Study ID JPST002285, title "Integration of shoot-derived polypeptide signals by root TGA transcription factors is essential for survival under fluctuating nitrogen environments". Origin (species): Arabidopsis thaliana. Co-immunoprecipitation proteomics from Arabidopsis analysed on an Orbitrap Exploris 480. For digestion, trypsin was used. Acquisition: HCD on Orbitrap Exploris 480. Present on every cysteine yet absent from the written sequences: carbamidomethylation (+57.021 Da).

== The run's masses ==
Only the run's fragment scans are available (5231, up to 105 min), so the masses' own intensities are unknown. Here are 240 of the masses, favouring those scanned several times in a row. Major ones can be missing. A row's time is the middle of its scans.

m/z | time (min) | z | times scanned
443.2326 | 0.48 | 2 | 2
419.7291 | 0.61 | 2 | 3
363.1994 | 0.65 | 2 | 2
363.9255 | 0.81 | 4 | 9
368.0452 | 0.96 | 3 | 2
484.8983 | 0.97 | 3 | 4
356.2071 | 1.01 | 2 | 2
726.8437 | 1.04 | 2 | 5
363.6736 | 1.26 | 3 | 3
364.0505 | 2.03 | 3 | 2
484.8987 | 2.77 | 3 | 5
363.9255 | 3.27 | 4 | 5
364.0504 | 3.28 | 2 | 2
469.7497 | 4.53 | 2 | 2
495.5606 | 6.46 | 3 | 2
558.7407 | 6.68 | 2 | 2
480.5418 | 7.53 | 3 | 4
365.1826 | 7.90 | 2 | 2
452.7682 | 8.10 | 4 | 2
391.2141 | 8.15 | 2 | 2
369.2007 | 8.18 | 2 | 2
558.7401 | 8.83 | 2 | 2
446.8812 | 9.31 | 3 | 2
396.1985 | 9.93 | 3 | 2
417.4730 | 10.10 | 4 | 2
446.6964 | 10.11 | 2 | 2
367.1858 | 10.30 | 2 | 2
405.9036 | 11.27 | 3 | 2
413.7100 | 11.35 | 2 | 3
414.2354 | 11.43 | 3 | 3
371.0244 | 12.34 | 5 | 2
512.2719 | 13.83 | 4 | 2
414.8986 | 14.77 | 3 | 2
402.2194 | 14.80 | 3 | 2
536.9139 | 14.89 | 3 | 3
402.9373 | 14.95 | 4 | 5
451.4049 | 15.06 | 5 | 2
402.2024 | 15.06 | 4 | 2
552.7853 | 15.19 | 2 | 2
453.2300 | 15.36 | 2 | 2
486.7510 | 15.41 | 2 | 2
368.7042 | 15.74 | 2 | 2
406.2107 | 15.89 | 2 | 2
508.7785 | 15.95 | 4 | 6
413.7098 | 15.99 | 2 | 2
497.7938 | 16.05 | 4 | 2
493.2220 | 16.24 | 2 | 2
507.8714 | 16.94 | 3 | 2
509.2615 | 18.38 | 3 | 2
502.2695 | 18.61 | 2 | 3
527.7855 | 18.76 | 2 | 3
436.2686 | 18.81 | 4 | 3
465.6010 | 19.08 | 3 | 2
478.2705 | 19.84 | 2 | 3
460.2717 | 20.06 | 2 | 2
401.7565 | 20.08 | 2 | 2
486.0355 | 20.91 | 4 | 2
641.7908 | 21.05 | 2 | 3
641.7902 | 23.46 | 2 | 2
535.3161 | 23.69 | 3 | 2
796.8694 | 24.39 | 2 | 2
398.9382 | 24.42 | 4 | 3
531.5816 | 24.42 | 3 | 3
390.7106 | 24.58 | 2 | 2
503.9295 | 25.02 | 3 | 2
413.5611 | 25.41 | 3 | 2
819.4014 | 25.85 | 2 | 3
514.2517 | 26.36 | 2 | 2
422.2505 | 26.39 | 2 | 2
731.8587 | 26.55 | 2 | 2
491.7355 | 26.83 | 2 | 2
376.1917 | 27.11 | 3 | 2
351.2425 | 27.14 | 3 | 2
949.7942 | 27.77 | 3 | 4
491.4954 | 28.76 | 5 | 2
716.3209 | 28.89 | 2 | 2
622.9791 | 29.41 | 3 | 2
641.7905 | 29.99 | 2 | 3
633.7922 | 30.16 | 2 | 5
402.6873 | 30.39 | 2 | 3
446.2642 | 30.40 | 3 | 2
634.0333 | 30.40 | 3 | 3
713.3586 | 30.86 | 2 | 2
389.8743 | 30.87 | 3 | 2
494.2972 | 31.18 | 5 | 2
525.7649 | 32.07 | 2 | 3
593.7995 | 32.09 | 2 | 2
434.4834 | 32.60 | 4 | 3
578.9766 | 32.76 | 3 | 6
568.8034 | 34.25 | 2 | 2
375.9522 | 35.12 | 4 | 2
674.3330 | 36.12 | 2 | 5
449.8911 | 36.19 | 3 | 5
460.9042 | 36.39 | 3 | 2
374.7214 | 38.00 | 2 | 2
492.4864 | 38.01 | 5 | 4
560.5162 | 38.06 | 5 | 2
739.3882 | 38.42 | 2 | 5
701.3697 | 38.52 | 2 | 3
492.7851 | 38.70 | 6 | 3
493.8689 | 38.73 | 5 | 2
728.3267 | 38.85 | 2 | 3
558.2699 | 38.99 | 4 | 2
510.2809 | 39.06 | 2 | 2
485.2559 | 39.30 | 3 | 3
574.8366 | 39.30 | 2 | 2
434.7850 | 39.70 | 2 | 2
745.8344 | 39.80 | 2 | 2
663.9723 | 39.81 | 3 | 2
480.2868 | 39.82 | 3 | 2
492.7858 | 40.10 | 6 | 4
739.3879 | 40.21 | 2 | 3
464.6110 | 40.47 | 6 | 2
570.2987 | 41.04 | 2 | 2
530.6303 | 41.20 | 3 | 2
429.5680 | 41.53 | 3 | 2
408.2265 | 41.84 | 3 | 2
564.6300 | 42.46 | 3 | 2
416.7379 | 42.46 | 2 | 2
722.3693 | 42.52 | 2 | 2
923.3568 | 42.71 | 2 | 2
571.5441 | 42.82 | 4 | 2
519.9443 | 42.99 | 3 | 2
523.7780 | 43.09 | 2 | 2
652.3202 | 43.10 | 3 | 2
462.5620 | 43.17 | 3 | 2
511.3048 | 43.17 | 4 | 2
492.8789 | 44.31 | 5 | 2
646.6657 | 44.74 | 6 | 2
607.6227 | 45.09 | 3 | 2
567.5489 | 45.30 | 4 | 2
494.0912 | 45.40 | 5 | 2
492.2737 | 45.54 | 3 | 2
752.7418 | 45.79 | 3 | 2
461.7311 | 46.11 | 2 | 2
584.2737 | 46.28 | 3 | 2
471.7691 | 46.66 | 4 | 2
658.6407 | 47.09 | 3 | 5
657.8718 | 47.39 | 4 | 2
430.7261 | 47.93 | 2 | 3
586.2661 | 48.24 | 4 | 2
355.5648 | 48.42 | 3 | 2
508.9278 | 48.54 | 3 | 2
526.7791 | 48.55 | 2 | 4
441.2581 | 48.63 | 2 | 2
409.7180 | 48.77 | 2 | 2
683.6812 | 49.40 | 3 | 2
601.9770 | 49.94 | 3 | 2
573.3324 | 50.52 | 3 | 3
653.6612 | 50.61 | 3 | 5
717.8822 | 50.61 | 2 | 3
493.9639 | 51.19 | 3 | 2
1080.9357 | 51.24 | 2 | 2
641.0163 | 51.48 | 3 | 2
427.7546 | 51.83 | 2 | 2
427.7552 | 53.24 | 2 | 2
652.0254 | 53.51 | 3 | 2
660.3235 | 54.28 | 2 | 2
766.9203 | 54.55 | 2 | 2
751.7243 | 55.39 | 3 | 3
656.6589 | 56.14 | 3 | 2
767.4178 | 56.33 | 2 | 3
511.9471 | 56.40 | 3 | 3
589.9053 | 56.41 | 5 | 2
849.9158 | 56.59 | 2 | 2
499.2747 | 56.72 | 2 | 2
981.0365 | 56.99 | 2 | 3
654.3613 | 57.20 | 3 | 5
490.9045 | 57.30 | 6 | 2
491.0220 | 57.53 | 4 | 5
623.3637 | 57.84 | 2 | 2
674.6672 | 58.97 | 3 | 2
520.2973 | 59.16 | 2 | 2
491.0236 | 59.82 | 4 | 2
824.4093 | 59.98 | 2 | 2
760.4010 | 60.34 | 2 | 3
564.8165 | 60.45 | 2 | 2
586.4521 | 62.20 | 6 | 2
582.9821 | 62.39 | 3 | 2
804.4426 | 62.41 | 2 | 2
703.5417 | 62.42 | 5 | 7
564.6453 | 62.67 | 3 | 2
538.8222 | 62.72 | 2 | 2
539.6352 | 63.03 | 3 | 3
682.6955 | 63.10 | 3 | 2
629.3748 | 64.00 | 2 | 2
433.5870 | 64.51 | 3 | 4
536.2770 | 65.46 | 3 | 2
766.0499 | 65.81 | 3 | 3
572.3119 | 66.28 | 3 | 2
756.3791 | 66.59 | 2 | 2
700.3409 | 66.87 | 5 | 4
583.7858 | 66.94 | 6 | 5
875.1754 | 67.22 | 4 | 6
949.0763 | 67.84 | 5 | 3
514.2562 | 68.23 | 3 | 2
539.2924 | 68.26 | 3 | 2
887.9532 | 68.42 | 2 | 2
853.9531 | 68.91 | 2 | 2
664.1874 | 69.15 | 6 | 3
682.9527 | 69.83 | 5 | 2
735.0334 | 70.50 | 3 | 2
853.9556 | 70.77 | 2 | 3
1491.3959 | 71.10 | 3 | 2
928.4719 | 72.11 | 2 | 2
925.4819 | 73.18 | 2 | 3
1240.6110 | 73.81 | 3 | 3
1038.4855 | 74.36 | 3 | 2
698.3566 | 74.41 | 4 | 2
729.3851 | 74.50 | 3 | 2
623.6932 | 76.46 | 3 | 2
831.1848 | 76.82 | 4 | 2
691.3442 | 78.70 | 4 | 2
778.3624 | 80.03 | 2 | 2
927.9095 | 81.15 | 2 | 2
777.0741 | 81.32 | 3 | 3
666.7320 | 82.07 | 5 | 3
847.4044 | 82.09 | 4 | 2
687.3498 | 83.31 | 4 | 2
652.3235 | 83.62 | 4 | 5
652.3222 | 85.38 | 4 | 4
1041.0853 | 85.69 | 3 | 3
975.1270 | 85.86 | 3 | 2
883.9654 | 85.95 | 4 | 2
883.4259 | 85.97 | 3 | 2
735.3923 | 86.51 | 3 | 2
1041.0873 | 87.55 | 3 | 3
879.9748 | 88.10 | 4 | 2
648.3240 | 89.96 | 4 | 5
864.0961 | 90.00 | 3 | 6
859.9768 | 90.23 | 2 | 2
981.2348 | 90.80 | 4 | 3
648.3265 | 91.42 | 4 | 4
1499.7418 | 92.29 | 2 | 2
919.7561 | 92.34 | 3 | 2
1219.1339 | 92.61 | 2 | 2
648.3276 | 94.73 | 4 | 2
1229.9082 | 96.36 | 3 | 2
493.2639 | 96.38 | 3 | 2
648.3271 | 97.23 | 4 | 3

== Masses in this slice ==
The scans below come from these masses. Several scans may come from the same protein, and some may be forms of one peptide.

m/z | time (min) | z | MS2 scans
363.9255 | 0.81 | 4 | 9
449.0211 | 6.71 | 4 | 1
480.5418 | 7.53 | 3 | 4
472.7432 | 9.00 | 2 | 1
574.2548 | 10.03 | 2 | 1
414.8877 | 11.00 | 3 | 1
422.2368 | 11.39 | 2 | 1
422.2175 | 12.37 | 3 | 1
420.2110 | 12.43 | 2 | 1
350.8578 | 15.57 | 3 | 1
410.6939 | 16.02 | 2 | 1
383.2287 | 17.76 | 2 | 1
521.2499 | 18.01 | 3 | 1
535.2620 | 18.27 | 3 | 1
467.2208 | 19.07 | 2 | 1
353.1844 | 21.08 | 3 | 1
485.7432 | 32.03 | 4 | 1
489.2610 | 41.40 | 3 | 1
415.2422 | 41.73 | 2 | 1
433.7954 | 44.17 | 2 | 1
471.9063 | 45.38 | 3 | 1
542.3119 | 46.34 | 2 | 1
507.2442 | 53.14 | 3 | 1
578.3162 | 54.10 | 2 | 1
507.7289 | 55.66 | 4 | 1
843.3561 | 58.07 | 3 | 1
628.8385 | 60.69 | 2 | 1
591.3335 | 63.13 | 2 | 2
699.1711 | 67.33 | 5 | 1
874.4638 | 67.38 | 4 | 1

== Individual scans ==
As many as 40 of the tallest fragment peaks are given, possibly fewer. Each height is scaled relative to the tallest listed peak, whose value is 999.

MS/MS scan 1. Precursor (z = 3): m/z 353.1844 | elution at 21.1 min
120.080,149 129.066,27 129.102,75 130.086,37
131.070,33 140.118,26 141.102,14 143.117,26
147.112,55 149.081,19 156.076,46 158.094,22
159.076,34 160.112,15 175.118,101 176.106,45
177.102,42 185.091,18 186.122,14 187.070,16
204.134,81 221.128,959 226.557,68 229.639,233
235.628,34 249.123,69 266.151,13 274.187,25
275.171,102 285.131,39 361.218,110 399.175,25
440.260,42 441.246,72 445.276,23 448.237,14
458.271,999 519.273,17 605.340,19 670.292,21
Interpreted peaks: 147.112 = y1+ +K, 204.134 = y2+ +G, 275.171 = y3+ +A, 445.276 = y5+ +GL, 285.131 = b2+ +FH, 399.175 = b4+ +GG, 670.292 = b7+ +VDG, 129.102 = y1-H2O+, 130.086 = y1-NH3+, 186.122 = y2-H2O+, 120.080 = imm(F)
Sequence: FHGGVDGLAGK
Probability correct: 90%

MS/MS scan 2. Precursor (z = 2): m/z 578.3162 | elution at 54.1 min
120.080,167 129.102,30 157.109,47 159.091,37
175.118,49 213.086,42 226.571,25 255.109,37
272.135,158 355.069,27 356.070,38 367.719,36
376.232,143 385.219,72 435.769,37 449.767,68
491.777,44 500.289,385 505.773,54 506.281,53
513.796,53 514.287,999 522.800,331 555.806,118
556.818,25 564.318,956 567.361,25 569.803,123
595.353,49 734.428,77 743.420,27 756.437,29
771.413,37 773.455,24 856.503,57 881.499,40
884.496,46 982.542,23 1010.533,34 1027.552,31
Interpreted peaks: 175.118 = y1+ +R, 771.413 = y6+, 884.496 = y7+ +I, 272.135 = b2+ +RD, 385.219 = b3+ +I, 157.109 = y1-H2O+, 255.109 = b2-NH3+, 569.803 = p-NH3++
Sequence: RDIDEPVRR
Probability correct: 90%

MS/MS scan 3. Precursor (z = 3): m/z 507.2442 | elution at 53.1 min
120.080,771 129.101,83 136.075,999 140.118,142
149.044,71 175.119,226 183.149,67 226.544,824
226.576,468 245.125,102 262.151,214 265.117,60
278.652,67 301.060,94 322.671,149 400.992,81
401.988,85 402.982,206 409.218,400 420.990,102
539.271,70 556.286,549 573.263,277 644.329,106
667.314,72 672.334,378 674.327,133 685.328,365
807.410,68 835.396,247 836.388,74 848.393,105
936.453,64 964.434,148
Interpreted peaks: 175.119 = y1+ +R, 262.151 = y2+ +S, 409.218 = y3+ +F, 556.286 = y4+ +F, 278.652 = y4++, 685.328 = y5+ +E, 848.393 = y6+ +Y, 674.327 = y10++, 573.263 = b5+, 672.334 = b6+ +V, 835.396 = b7+ +Y, 964.434 = b8+ +E, 245.125 = y2-NH3+, 539.271 = y4-NH3+, 667.314 = y5-H2O+, 120.080 = imm(F), 136.075 = imm(Y)
Sequence: ATERDVYEFFSR
Probability correct: 99%

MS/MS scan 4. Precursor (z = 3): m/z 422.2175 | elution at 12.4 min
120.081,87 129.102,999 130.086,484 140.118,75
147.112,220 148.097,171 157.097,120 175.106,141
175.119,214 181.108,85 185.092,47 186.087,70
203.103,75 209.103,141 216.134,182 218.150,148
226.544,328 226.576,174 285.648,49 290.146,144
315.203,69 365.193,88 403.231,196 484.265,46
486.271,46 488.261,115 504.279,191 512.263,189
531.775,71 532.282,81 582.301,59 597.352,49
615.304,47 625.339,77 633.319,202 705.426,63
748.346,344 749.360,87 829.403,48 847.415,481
Interpreted peaks: 175.119 = y1+ +R, 290.146 = y2+ +D, 403.231 = y3+ +L, 504.279 = y4+ +T, 633.319 = y5+ +E, 748.346 = y6+ +D, 847.415 = y7+ +V, 531.775 = y9++ +SK, 582.301 = y10++ +T, 203.103 = b2+ +TT, 488.261 = b9++, 486.271 = y4-H2O+, 829.403 = y7-H2O+, 185.092 = b2-H2O+, 615.304 = b6-NH3+, 175.106 = a2+, 315.203 = internal-SKV
Sequence: TTSKVDETLDR
Probability correct: 95%
Not ruled out: TTSKVDETVER (prob. 5%)

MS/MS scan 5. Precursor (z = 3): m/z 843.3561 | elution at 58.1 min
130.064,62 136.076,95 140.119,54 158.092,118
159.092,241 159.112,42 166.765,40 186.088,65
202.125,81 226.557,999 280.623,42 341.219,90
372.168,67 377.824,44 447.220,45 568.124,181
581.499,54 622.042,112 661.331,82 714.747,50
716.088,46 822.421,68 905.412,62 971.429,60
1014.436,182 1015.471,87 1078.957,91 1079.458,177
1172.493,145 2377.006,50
Interpreted peaks: 822.421 = y7+, 661.331 = y11++, 1014.436 = y17++, 1078.957 = y18++ +E, 186.088 = b2+ +NA, 372.168 = b3+ +W, 158.092 = a2+, 136.076 = imm(Y), 159.092 = imm(W), 1079.458 = y18++ isotope
Sequence: NAWESMDEEDERVDEYGLGQR
Probability correct: 90%

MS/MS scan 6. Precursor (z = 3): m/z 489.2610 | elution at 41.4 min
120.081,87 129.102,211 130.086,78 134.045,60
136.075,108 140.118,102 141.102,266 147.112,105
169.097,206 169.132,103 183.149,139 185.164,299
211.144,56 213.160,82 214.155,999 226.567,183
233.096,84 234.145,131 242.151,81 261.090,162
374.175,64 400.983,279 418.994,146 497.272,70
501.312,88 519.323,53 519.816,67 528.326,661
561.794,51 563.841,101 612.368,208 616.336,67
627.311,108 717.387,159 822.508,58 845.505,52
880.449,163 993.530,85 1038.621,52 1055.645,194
Interpreted peaks: 501.312 = y4+, 616.336 = y5+ +D, 717.387 = y6+ +T, 880.449 = y7+ +Y, 993.530 = y8+ +L, 497.272 = y8++, 561.794 = y9++ +E, 627.311 = y10++ +M, 213.160 = b2+ +IV, 185.164 = a2+, 374.175 = internal-MEL, 136.075 = imm(Y)
Sequence: IVMELYTDKTPR
Probability correct: 99%

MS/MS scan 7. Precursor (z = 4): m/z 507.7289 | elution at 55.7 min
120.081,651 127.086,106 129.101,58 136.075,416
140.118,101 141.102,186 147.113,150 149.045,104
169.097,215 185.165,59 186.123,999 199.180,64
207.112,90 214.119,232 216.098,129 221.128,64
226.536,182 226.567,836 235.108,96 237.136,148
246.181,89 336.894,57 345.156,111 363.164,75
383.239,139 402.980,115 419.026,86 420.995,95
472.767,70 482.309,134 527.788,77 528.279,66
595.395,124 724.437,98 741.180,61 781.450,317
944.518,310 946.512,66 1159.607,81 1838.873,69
Interpreted peaks: none made
Sequence: no reliable match
Several fragments fit a peptide of similar m/z: NVFSQYGEIVHVK (3+, m/z 507.27): 147.113 = y1+, 214.119 = b2+, 246.181 = y2+, 383.239 = y3+, 482.309 = y4+, 595.395 = y5+, 724.437 = y6+, 944.518 = y8+, 1159.607 = y10+

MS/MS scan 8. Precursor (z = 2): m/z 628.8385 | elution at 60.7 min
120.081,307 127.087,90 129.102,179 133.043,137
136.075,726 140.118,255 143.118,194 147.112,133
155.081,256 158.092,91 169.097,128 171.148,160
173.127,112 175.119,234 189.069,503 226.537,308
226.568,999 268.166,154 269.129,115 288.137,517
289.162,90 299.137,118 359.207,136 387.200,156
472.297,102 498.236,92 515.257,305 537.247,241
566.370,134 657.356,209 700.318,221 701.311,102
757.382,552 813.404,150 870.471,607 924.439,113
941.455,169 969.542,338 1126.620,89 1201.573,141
Interpreted peaks: 175.119 = y1+ +R, 289.162 = y3+ +GG, 515.257 = y5+ +PE, 757.382 = y7+ +EL, 870.471 = y8+ +I, 969.542 = y9+ +V, 189.069 = b2+ +MG, 288.137 = b3+ +V, 387.200 = b4+ +V, 158.092 = y1-NH3+, 498.236 = y5-NH3+
Sequence: MGVVIELPEGGR
Probability correct: 99%

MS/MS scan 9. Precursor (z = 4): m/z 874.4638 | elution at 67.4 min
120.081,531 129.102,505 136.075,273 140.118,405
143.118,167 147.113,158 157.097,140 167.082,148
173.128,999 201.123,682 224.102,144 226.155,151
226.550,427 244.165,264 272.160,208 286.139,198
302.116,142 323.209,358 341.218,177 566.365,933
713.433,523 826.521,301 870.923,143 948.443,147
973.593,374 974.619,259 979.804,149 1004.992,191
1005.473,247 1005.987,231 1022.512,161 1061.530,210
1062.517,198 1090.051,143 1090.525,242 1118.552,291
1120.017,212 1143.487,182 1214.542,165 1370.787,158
Interpreted peaks: 147.113 = y1+ +K, 244.165 = y2+ +P, 566.365 = y5+ +PPK, 713.433 = y6+ +F, 826.521 = y7+ +I, 973.593 = y8+ +F, 129.102 = y1-H2O+, 226.155 = y2-H2O+, 323.209 = internal-PKP, 120.081 = imm(F)
Sequence: RPKPRPPTDICSCDDNLGRPSVFIFPPKPK at M+3
Probability correct: 55%

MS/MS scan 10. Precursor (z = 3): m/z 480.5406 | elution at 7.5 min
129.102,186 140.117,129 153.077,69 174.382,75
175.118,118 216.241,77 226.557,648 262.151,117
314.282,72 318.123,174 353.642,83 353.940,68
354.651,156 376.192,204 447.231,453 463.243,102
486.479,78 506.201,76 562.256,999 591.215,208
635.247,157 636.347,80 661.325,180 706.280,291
Interpreted peaks: 175.118 = y1+ +R, 262.151 = y2+ +S, 376.192 = y3+ +N, 562.256 = y5+ +GE, 661.325 = y6+ +V
Sequence: DSNDM(+15.99)SIVGENSR
Probability correct: 90%

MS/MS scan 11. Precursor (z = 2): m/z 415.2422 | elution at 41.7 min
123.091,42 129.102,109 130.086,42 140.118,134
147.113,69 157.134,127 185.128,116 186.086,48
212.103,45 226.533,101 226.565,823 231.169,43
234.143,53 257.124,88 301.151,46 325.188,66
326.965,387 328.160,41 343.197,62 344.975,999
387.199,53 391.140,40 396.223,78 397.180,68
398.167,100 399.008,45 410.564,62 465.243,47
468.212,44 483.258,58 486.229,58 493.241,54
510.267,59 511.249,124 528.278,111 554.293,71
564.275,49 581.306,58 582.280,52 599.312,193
Interpreted peaks: 231.169 = y2+ +IV, 185.128 = b2+ +IA, 343.197 = b4+ +SA, 528.278 = b6+ +AN, 599.312 = b7+ +A, 325.188 = b4-H2O+, 396.223 = b5-H2O+, 510.267 = b6-H2O+, 511.249 = b6-NH3+, 581.306 = b7-H2O+, 582.280 = b7-NH3+, 157.134 = a2+, 257.124 = internal-AAN, 301.151 = internal-ASAA, 328.160 = internal-AANA
Sequence: IASAANAIV
Probability correct: 95%

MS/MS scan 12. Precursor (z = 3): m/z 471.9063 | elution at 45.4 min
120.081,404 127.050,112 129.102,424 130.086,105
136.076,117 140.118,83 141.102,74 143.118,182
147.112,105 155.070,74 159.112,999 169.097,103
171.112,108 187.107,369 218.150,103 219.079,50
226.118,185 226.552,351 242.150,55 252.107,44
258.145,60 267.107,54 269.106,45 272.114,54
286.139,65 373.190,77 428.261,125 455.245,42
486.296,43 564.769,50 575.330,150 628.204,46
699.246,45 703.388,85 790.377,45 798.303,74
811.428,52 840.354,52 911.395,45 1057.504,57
Interpreted peaks: 218.150 = y2+ +KA, 811.428 = y7+, 1057.504 = y9+ +DM, 564.769 = y10++ +A, 187.107 = b2+ +SV, 169.097 = b2-H2O+, 159.112 = a2+, 286.139 = internal-VAD
Sequence: SVVADMDEHVLKA
Probability correct: 90%

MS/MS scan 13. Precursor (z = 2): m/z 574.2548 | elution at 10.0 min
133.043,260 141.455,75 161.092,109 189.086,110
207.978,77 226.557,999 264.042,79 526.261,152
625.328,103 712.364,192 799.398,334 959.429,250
Interpreted peaks: 526.261 = y4+, 625.328 = y5+ +V, 712.364 = y6+ +S, 799.398 = y7+ +S, 959.429 = y8+ +C, 189.086 = b2+ +TS, 161.092 = a2+, 133.043 = imm(C(cam))
Sequence: TSCSSVSYTR
Probability correct: 99%

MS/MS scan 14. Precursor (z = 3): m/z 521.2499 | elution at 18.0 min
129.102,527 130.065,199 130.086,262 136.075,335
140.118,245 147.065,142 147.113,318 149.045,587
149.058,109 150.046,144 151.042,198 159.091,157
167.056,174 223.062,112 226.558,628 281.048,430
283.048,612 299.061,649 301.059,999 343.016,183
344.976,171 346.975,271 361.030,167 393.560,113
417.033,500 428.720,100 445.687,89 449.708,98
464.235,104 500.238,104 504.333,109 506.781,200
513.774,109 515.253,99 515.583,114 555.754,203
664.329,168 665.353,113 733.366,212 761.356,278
Interpreted peaks: 147.113 = y1+ +K, 664.329 = y5+, 761.356 = b7+, 449.708 = b8++ +H, 500.238 = b9++ +T, 129.102 = y1-H2O+, 130.086 = y1-NH3+, 555.754 = b10-H2O++, 733.366 = a7+, 515.253 = p-H2O+++, 515.583 = p-NH3+++, 136.075 = imm(Y), 159.091 = imm(W)
Sequence: TDRPGAYHTEWTK
Probability correct: 90%

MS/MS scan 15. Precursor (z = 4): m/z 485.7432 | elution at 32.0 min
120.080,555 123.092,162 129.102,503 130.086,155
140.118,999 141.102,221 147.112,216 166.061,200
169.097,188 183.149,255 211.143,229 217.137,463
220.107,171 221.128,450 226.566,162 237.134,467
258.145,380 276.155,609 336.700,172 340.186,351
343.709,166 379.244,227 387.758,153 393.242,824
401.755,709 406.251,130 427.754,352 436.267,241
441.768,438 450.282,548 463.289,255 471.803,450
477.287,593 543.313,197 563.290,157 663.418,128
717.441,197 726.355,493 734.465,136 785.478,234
Interpreted peaks: 147.112 = y1+ +K, 276.155 = y2+ +E, 129.102 = y1-H2O+, 130.086 = y1-NH3+, 258.145 = y2-H2O+, 221.128 = a2+, 120.080 = imm(F)
Sequence: TFDESKETINKEIEEK
Probability correct: 60%

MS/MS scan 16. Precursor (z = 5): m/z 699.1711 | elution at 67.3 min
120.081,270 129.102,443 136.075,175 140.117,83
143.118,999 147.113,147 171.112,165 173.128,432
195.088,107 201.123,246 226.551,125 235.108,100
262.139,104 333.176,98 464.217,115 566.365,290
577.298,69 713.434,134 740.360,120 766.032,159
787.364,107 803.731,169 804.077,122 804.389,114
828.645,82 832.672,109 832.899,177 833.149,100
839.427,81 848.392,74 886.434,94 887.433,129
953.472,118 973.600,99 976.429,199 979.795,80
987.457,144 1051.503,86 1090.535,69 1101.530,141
Interpreted peaks: 147.113 = y1+ +K, 566.365 = y5+, 713.434 = y6+ +F, 973.600 = y8+ +FI, 129.102 = y1-H2O+, 120.081 = imm(F)
Sequence: RPKPRPPTDICSCDDNLGRPSVFIFPPKPK
Probability correct: 60%

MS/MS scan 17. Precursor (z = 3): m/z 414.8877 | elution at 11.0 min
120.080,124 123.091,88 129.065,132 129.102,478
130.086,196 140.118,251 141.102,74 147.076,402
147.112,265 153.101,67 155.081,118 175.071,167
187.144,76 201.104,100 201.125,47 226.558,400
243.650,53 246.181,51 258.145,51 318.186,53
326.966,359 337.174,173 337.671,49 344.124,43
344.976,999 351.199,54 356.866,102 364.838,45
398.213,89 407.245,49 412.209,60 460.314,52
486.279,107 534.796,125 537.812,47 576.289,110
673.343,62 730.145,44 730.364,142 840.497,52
Interpreted peaks: 147.112 = y1+ +K, 246.181 = y2+ +V, 460.314 = y4+ +TL, 840.497 = y7+ +DKH, 486.279 = y8++ +M, 534.796 = y9++ +P, 356.866 = y9+++, 175.071 = b2+ +SS, 129.102 = y1-H2O+, 130.086 = y1-NH3+, 147.076 = a2+
Sequence: SSPMDKHTLVK
Probability correct: 99%

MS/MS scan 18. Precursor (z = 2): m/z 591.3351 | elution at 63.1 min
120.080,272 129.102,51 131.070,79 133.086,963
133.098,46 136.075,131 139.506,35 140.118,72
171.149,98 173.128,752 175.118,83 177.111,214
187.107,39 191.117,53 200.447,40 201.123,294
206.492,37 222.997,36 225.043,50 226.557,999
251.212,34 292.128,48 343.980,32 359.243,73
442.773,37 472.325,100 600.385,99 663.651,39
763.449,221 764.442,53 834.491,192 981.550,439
Interpreted peaks: 175.118 = y1+ +R, 359.243 = y3+ +AL, 472.325 = y4+ +I, 600.385 = y5+ +Q, 763.449 = y6+ +Y, 834.491 = y7+ +A, 981.550 = y8+ +F, 201.123 = b2+ +TV, 173.128 = a2+, 292.128 = internal-YQ, 120.080 = imm(F), 136.075 = imm(Y)
Sequence: TVFAYQIALR
Probability correct: 99%

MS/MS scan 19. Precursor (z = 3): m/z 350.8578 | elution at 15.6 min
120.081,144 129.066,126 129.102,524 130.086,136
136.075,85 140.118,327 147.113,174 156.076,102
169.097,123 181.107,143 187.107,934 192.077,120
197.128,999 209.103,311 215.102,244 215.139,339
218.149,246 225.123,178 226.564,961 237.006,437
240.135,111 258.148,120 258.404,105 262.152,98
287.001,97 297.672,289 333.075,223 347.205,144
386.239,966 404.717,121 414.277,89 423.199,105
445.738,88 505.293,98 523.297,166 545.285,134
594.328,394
Interpreted peaks: 147.113 = y1+ +K, 218.149 = y2+ +A, 386.239 = y4+ +PA, 523.297 = y5+ +H, 262.152 = y5++, 594.328 = y6+ +A, 297.672 = y6++, 347.205 = y7++ +V, 404.717 = y8++ +D, 129.102 = y1-H2O+, 130.086 = y1-NH3+, 225.123 = b2-H2O+, 215.139 = a2+, 240.135 = internal-PAA, 423.199 = internal-DVAH
Sequence: ELDVAHPAAK
Probability correct: 99%

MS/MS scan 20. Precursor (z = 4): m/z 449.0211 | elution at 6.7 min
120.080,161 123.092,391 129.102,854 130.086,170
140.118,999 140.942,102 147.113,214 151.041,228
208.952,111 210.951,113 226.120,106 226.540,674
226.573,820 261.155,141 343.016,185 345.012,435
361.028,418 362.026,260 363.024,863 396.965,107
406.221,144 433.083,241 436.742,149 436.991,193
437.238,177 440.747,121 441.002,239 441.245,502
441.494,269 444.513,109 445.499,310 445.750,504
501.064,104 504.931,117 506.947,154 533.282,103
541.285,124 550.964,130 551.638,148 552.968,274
Interpreted peaks: none made
Sequence: unknown

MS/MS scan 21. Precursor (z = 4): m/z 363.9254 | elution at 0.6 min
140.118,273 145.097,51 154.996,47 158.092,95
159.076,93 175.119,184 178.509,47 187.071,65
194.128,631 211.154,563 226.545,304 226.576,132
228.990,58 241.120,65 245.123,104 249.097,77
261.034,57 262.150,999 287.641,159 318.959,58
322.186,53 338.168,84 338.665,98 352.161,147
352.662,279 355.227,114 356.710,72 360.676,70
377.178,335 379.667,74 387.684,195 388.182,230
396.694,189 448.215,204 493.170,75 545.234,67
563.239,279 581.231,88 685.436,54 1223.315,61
Interpreted peaks: none made
Sequence: unassigned

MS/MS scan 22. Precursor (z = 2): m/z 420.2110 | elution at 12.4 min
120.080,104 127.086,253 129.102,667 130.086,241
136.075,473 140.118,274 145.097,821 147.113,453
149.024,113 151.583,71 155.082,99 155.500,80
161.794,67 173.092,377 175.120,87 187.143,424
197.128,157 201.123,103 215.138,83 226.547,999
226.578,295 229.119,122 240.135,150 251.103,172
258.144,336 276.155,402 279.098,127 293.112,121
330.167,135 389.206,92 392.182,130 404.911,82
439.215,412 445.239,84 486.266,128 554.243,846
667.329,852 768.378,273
Interpreted peaks: 147.113 = y1+ +K, 276.155 = y2+ +E, 439.215 = y3+ +Y, 554.243 = y4+ +D, 667.329 = y5+ +I, 768.378 = y6+ +T, 173.092 = b2+ +AT, 129.102 = y1-H2O+, 130.086 = y1-NH3+, 258.144 = y2-H2O+, 155.082 = b2-H2O+, 145.097 = a2+, 187.143 = internal-TI-CO, 197.128 = internal-TI-H2O, 201.123 = internal-ID-CO, 215.138 = internal-TI, 229.119 = internal-ID, 251.103 = internal-DY-CO, 279.098 = internal-DY, 293.112 = internal-YE, 330.167 = internal-TID, 392.182 = internal-IDY, 136.075 = imm(Y)
Sequence: ATIDYEK
Probability correct: 99%

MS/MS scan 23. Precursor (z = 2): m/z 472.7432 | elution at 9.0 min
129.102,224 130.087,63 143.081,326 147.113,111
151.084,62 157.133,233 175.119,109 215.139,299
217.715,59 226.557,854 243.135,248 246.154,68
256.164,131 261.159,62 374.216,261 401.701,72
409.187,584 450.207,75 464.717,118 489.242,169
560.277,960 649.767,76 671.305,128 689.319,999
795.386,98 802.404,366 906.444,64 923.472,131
Interpreted peaks: 175.119 = y1+ +R, 246.154 = y2+ +A, 374.216 = y3+ +Q, 489.242 = y4+ +D, 560.277 = y5+ +A, 689.319 = y6+ +E, 802.404 = y7+ +L, 401.701 = y7++, 143.081 = b2+ +AA, 256.164 = b3+ +L, 671.305 = y6-H2O+, 215.139 = internal-LE-CO, 243.135 = internal-LE
Sequence: AALEADQAR
Probability correct: 99%

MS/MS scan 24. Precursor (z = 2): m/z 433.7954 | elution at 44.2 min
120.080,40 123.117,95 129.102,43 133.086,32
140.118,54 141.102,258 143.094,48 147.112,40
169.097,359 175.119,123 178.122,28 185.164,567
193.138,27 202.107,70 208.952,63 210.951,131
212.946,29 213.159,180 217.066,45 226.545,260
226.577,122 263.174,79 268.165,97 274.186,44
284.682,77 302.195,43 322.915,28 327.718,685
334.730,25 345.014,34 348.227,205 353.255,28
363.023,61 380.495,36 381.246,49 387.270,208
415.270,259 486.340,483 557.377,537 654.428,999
Interpreted peaks: 175.119 = y1+ +R, 274.186 = y2+ +V, 387.270 = y3+ +I, 486.340 = y4+ +V, 557.377 = y5+ +A, 654.428 = y6+ +P, 327.718 = y6++, 213.159 = b2+ +VL, 381.246 = b4+ +PA, 185.164 = a2+, 353.255 = a4+, 141.102 = internal-PA-CO, 169.097 = internal-PA, 268.165 = internal-PAV
Sequence: VLPAVIVR
Probability correct: 99%

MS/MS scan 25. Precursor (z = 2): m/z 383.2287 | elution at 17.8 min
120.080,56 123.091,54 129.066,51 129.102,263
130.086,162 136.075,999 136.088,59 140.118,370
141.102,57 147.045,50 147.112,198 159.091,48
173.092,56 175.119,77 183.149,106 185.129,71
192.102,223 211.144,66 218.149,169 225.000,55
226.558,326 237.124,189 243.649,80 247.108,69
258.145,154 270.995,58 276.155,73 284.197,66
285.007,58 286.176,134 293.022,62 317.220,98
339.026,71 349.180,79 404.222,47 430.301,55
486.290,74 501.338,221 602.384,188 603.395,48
Interpreted peaks: 147.112 = y1+ +K, 218.149 = y2+ +A, 317.220 = y3+ +V, 430.301 = y4+ +L, 501.338 = y5+ +A, 602.384 = y6+ +T, 129.102 = y1-H2O+, 130.086 = y1-NH3+, 247.108 = b2-H2O+, 237.124 = a2+, 173.092 = internal-TA, 185.129 = internal-AL, 284.197 = internal-ALV, 286.176 = internal-TAL, 136.075 = imm(Y)
Sequence: YTALVAK
Probability correct: 99%

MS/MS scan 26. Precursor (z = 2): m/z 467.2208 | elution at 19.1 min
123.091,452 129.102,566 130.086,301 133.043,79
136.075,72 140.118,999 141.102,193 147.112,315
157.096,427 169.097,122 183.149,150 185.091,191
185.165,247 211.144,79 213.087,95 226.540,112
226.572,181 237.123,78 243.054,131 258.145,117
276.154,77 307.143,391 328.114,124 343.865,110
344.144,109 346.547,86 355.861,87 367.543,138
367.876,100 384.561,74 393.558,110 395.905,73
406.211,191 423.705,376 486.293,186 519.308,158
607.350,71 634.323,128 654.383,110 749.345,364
Interpreted peaks: 147.112 = y1+ +K, 307.143 = y2+ +C, 406.211 = y3+ +V, 634.323 = y5+ +DI, 749.345 = y6+ +D, 423.705 = y7++ +P, 185.091 = b2+ +SP, 129.102 = y1-H2O+, 130.086 = y1-NH3+, 157.096 = a2+, 328.114 = internal-PDD, 344.144 = internal-DDI, 133.043 = imm(C(cam))
Sequence: SPDDIVCK
Probability correct: 99%

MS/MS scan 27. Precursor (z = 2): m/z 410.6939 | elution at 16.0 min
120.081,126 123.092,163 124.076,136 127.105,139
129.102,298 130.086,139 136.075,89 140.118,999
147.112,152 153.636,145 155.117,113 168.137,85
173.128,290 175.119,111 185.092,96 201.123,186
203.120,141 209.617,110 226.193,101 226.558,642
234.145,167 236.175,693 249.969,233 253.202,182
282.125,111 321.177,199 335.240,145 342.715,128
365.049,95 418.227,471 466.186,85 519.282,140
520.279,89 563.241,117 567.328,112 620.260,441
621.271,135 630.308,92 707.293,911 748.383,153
Interpreted peaks: 175.119 = y1+ +R, 466.186 = y3+ +CM, 563.241 = y4+ +P, 282.125 = y4++, 620.260 = y5+ +G, 707.293 = y6+ +S, 201.123 = b2+ +IS, 173.128 = a2+
Sequence: ISGPCMR
Probability correct: 99%

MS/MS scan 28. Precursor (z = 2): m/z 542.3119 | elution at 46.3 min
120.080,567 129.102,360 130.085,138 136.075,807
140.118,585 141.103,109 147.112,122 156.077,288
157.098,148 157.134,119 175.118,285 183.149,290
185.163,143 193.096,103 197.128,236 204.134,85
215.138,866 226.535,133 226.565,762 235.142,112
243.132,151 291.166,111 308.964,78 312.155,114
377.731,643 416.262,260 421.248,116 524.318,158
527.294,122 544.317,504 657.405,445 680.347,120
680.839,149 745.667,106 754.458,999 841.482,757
Interpreted peaks: 175.118 = y1+ +R, 416.262 = y3+ +QL, 544.317 = y4+ +Q, 657.405 = y5+ +L, 754.458 = y6+ +P, 377.731 = y6++, 841.482 = y7+ +S, 421.248 = y7++, 243.132 = b2+ +EL, 527.294 = y4-NH3+, 312.155 = b3-H2O+, 215.138 = a2+
Sequence: ELSPLQQLR
Probability correct: 99%

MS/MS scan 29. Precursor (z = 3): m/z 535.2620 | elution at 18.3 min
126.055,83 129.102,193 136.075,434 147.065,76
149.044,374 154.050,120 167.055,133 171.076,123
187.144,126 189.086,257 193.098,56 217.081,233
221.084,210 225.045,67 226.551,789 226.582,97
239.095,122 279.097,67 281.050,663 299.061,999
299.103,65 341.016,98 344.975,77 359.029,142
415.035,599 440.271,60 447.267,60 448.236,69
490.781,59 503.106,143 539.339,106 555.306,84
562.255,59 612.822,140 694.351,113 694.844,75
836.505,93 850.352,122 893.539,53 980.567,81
Interpreted peaks: 440.271 = y3+ +HRK, 539.339 = y4+ +V, 836.505 = y7+ +PSI, 893.539 = y8+ +G, 447.267 = y8++, 980.567 = y9+ +S, 490.781 = y9++, 555.306 = y10++ +E, 612.822 = y11++ +D, 694.351 = y12++ +Y, 217.081 = b2+ +SE, 129.102 = y1-H2O+, 189.086 = a2+, 136.075 = imm(Y)
Sequence: SEYDESGPSIVHRK
Probability correct: 99%

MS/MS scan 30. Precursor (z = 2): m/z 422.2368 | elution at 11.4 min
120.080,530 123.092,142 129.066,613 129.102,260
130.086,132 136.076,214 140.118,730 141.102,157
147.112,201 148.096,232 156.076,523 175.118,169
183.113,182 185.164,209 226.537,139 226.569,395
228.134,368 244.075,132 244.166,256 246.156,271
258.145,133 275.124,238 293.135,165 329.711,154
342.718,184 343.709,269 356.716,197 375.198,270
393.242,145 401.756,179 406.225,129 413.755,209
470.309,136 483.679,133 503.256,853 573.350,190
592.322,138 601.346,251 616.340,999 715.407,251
Interpreted peaks: 175.118 = y1+ +R, 246.156 = y2+ +A, 375.198 = y3+ +E, 503.256 = y4+ +Q, 616.340 = y5+ +L, 715.407 = y6+ +V, 129.066 = b2+ +GA, 228.134 = b3+ +V
Sequence: GAVLQEAR
Probability correct: 99%

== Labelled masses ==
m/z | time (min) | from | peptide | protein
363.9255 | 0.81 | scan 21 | unlabelled | -
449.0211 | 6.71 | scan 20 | unlabelled | -
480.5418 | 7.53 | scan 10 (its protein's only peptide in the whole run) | DSNDM(+15.99)SIVGENSR | Knl1 C-terminal RWD domain-containing protein (F4IV62) (rests on one peptide)
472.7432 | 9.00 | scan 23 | AALEADQAR | PUX10
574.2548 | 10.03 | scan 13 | TSCSSVSYTR | ATS3A
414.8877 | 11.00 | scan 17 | SSPMDKHTLVK | ACA2 (or a close relative)
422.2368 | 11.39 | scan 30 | GAVLQEAR | At4g34450
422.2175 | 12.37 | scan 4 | TTSKVDETLDR | PGD3 (or a close relative)
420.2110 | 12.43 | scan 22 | ATIDYEK | SAM2
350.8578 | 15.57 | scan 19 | ELDVAHPAAK | CCT3
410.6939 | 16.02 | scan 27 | ISGPCMR | ATS3A
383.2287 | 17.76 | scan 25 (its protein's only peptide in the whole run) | YTALVAK | PHT1-4 (or a close relative) (rests on one peptide)
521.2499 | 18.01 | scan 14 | TDRPGAYHTEWTK | PGD3 (or a close relative)
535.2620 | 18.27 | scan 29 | SEYDESGPSIVHRK | ACT7
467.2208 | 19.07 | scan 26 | SPDDIVCK | MLP329
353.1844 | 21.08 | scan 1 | FHGGVDGLAGK | ACA2
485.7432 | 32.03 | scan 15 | TFDESKETINKEIEEK (uncertain) | PCAP1, if the peptide is right
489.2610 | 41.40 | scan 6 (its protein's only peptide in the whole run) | IVMELYTDKTPR | CYP18-3 (rests on one peptide)
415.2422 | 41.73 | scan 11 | IASAANAIV | RPL23A
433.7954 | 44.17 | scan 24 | VLPAVIVR | RPL23A
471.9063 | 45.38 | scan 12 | SVVADMDEHVLKA | MLP329
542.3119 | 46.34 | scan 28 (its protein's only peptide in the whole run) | ELSPLQQLR | PFP-ALPHA1 (or a close relative) (rests on one peptide)
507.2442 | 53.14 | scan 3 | ATERDVYEFFSR | Splicing factor, CC1-like protein (F4ILE1)
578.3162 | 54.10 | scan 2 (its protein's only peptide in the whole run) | RDIDEPVRR | 1,8-cineole synthase (Q9FMG2) (rests on one peptide)
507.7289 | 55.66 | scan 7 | unlabelled | -
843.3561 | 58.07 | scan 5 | NAWESMDEEDERVDEYGLGQR | At4g34450
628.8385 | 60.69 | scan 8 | MGVVIELPEGGR | ACA2 (or a close relative)
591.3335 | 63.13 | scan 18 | TVFAYQIALR | Splicing factor, CC1-like protein (F4ILE1)
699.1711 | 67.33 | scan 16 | RPKPRPPTDICSCDDNLGRPSVFIFPPKPK (uncertain) | -
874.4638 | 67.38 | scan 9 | RPKPRPPTDICSCDDNLGRPSVFIFPPKPK at M+3 (uncertain) | -

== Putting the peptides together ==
- Scans 1, 8 and 17: 3 peptides of Calcium-transporting ATPase 2, plasma membrane-type (ACA2, O81108). These scans cover residues 115-125, 561-572 and 730-740 of its 1014 residues. 2 of the peptides could also come from a close relative.
- Scans 3 and 18: 2 peptides of Splicing factor, CC1-like protein (At2g16940, F4ILE1). These scans cover residues 232-253 of its 610 residues.
- Scans 4 and 14: 2 peptides of 6-phosphogluconate dehydrogenase, decarboxylating 3, chloroplastic (PGD3, Q9FFR3). These scans cover residues 38-48 and 469-481 of its 487 residues. Each could also come from a close relative.
- Scans 5 and 30: 2 peptides of Coatomer subunit gamma (At4g34450, Q0WW26). These scans cover residues 27-34 and 782-802 of its 886 residues.
- Scans 11 and 24: 2 peptides of Large ribosomal subunit protein uL14x/uL14z/uL14y (RPL23A, P49690). These scans cover residues 76-83 and 132-140 of its 140 residues.
- Scans 12 and 26: 2 peptides of MLP-like protein 329 (MLP329, Q9ZVF2). These scans cover residues 108-115 and 139-151 of its 151 residues.
- Scans 13 and 27: 2 peptides of Embryo-specific protein ATS3A (ATS3A, Q681K2). These scans cover residues 56-65 and 103-109 of its 179 residues.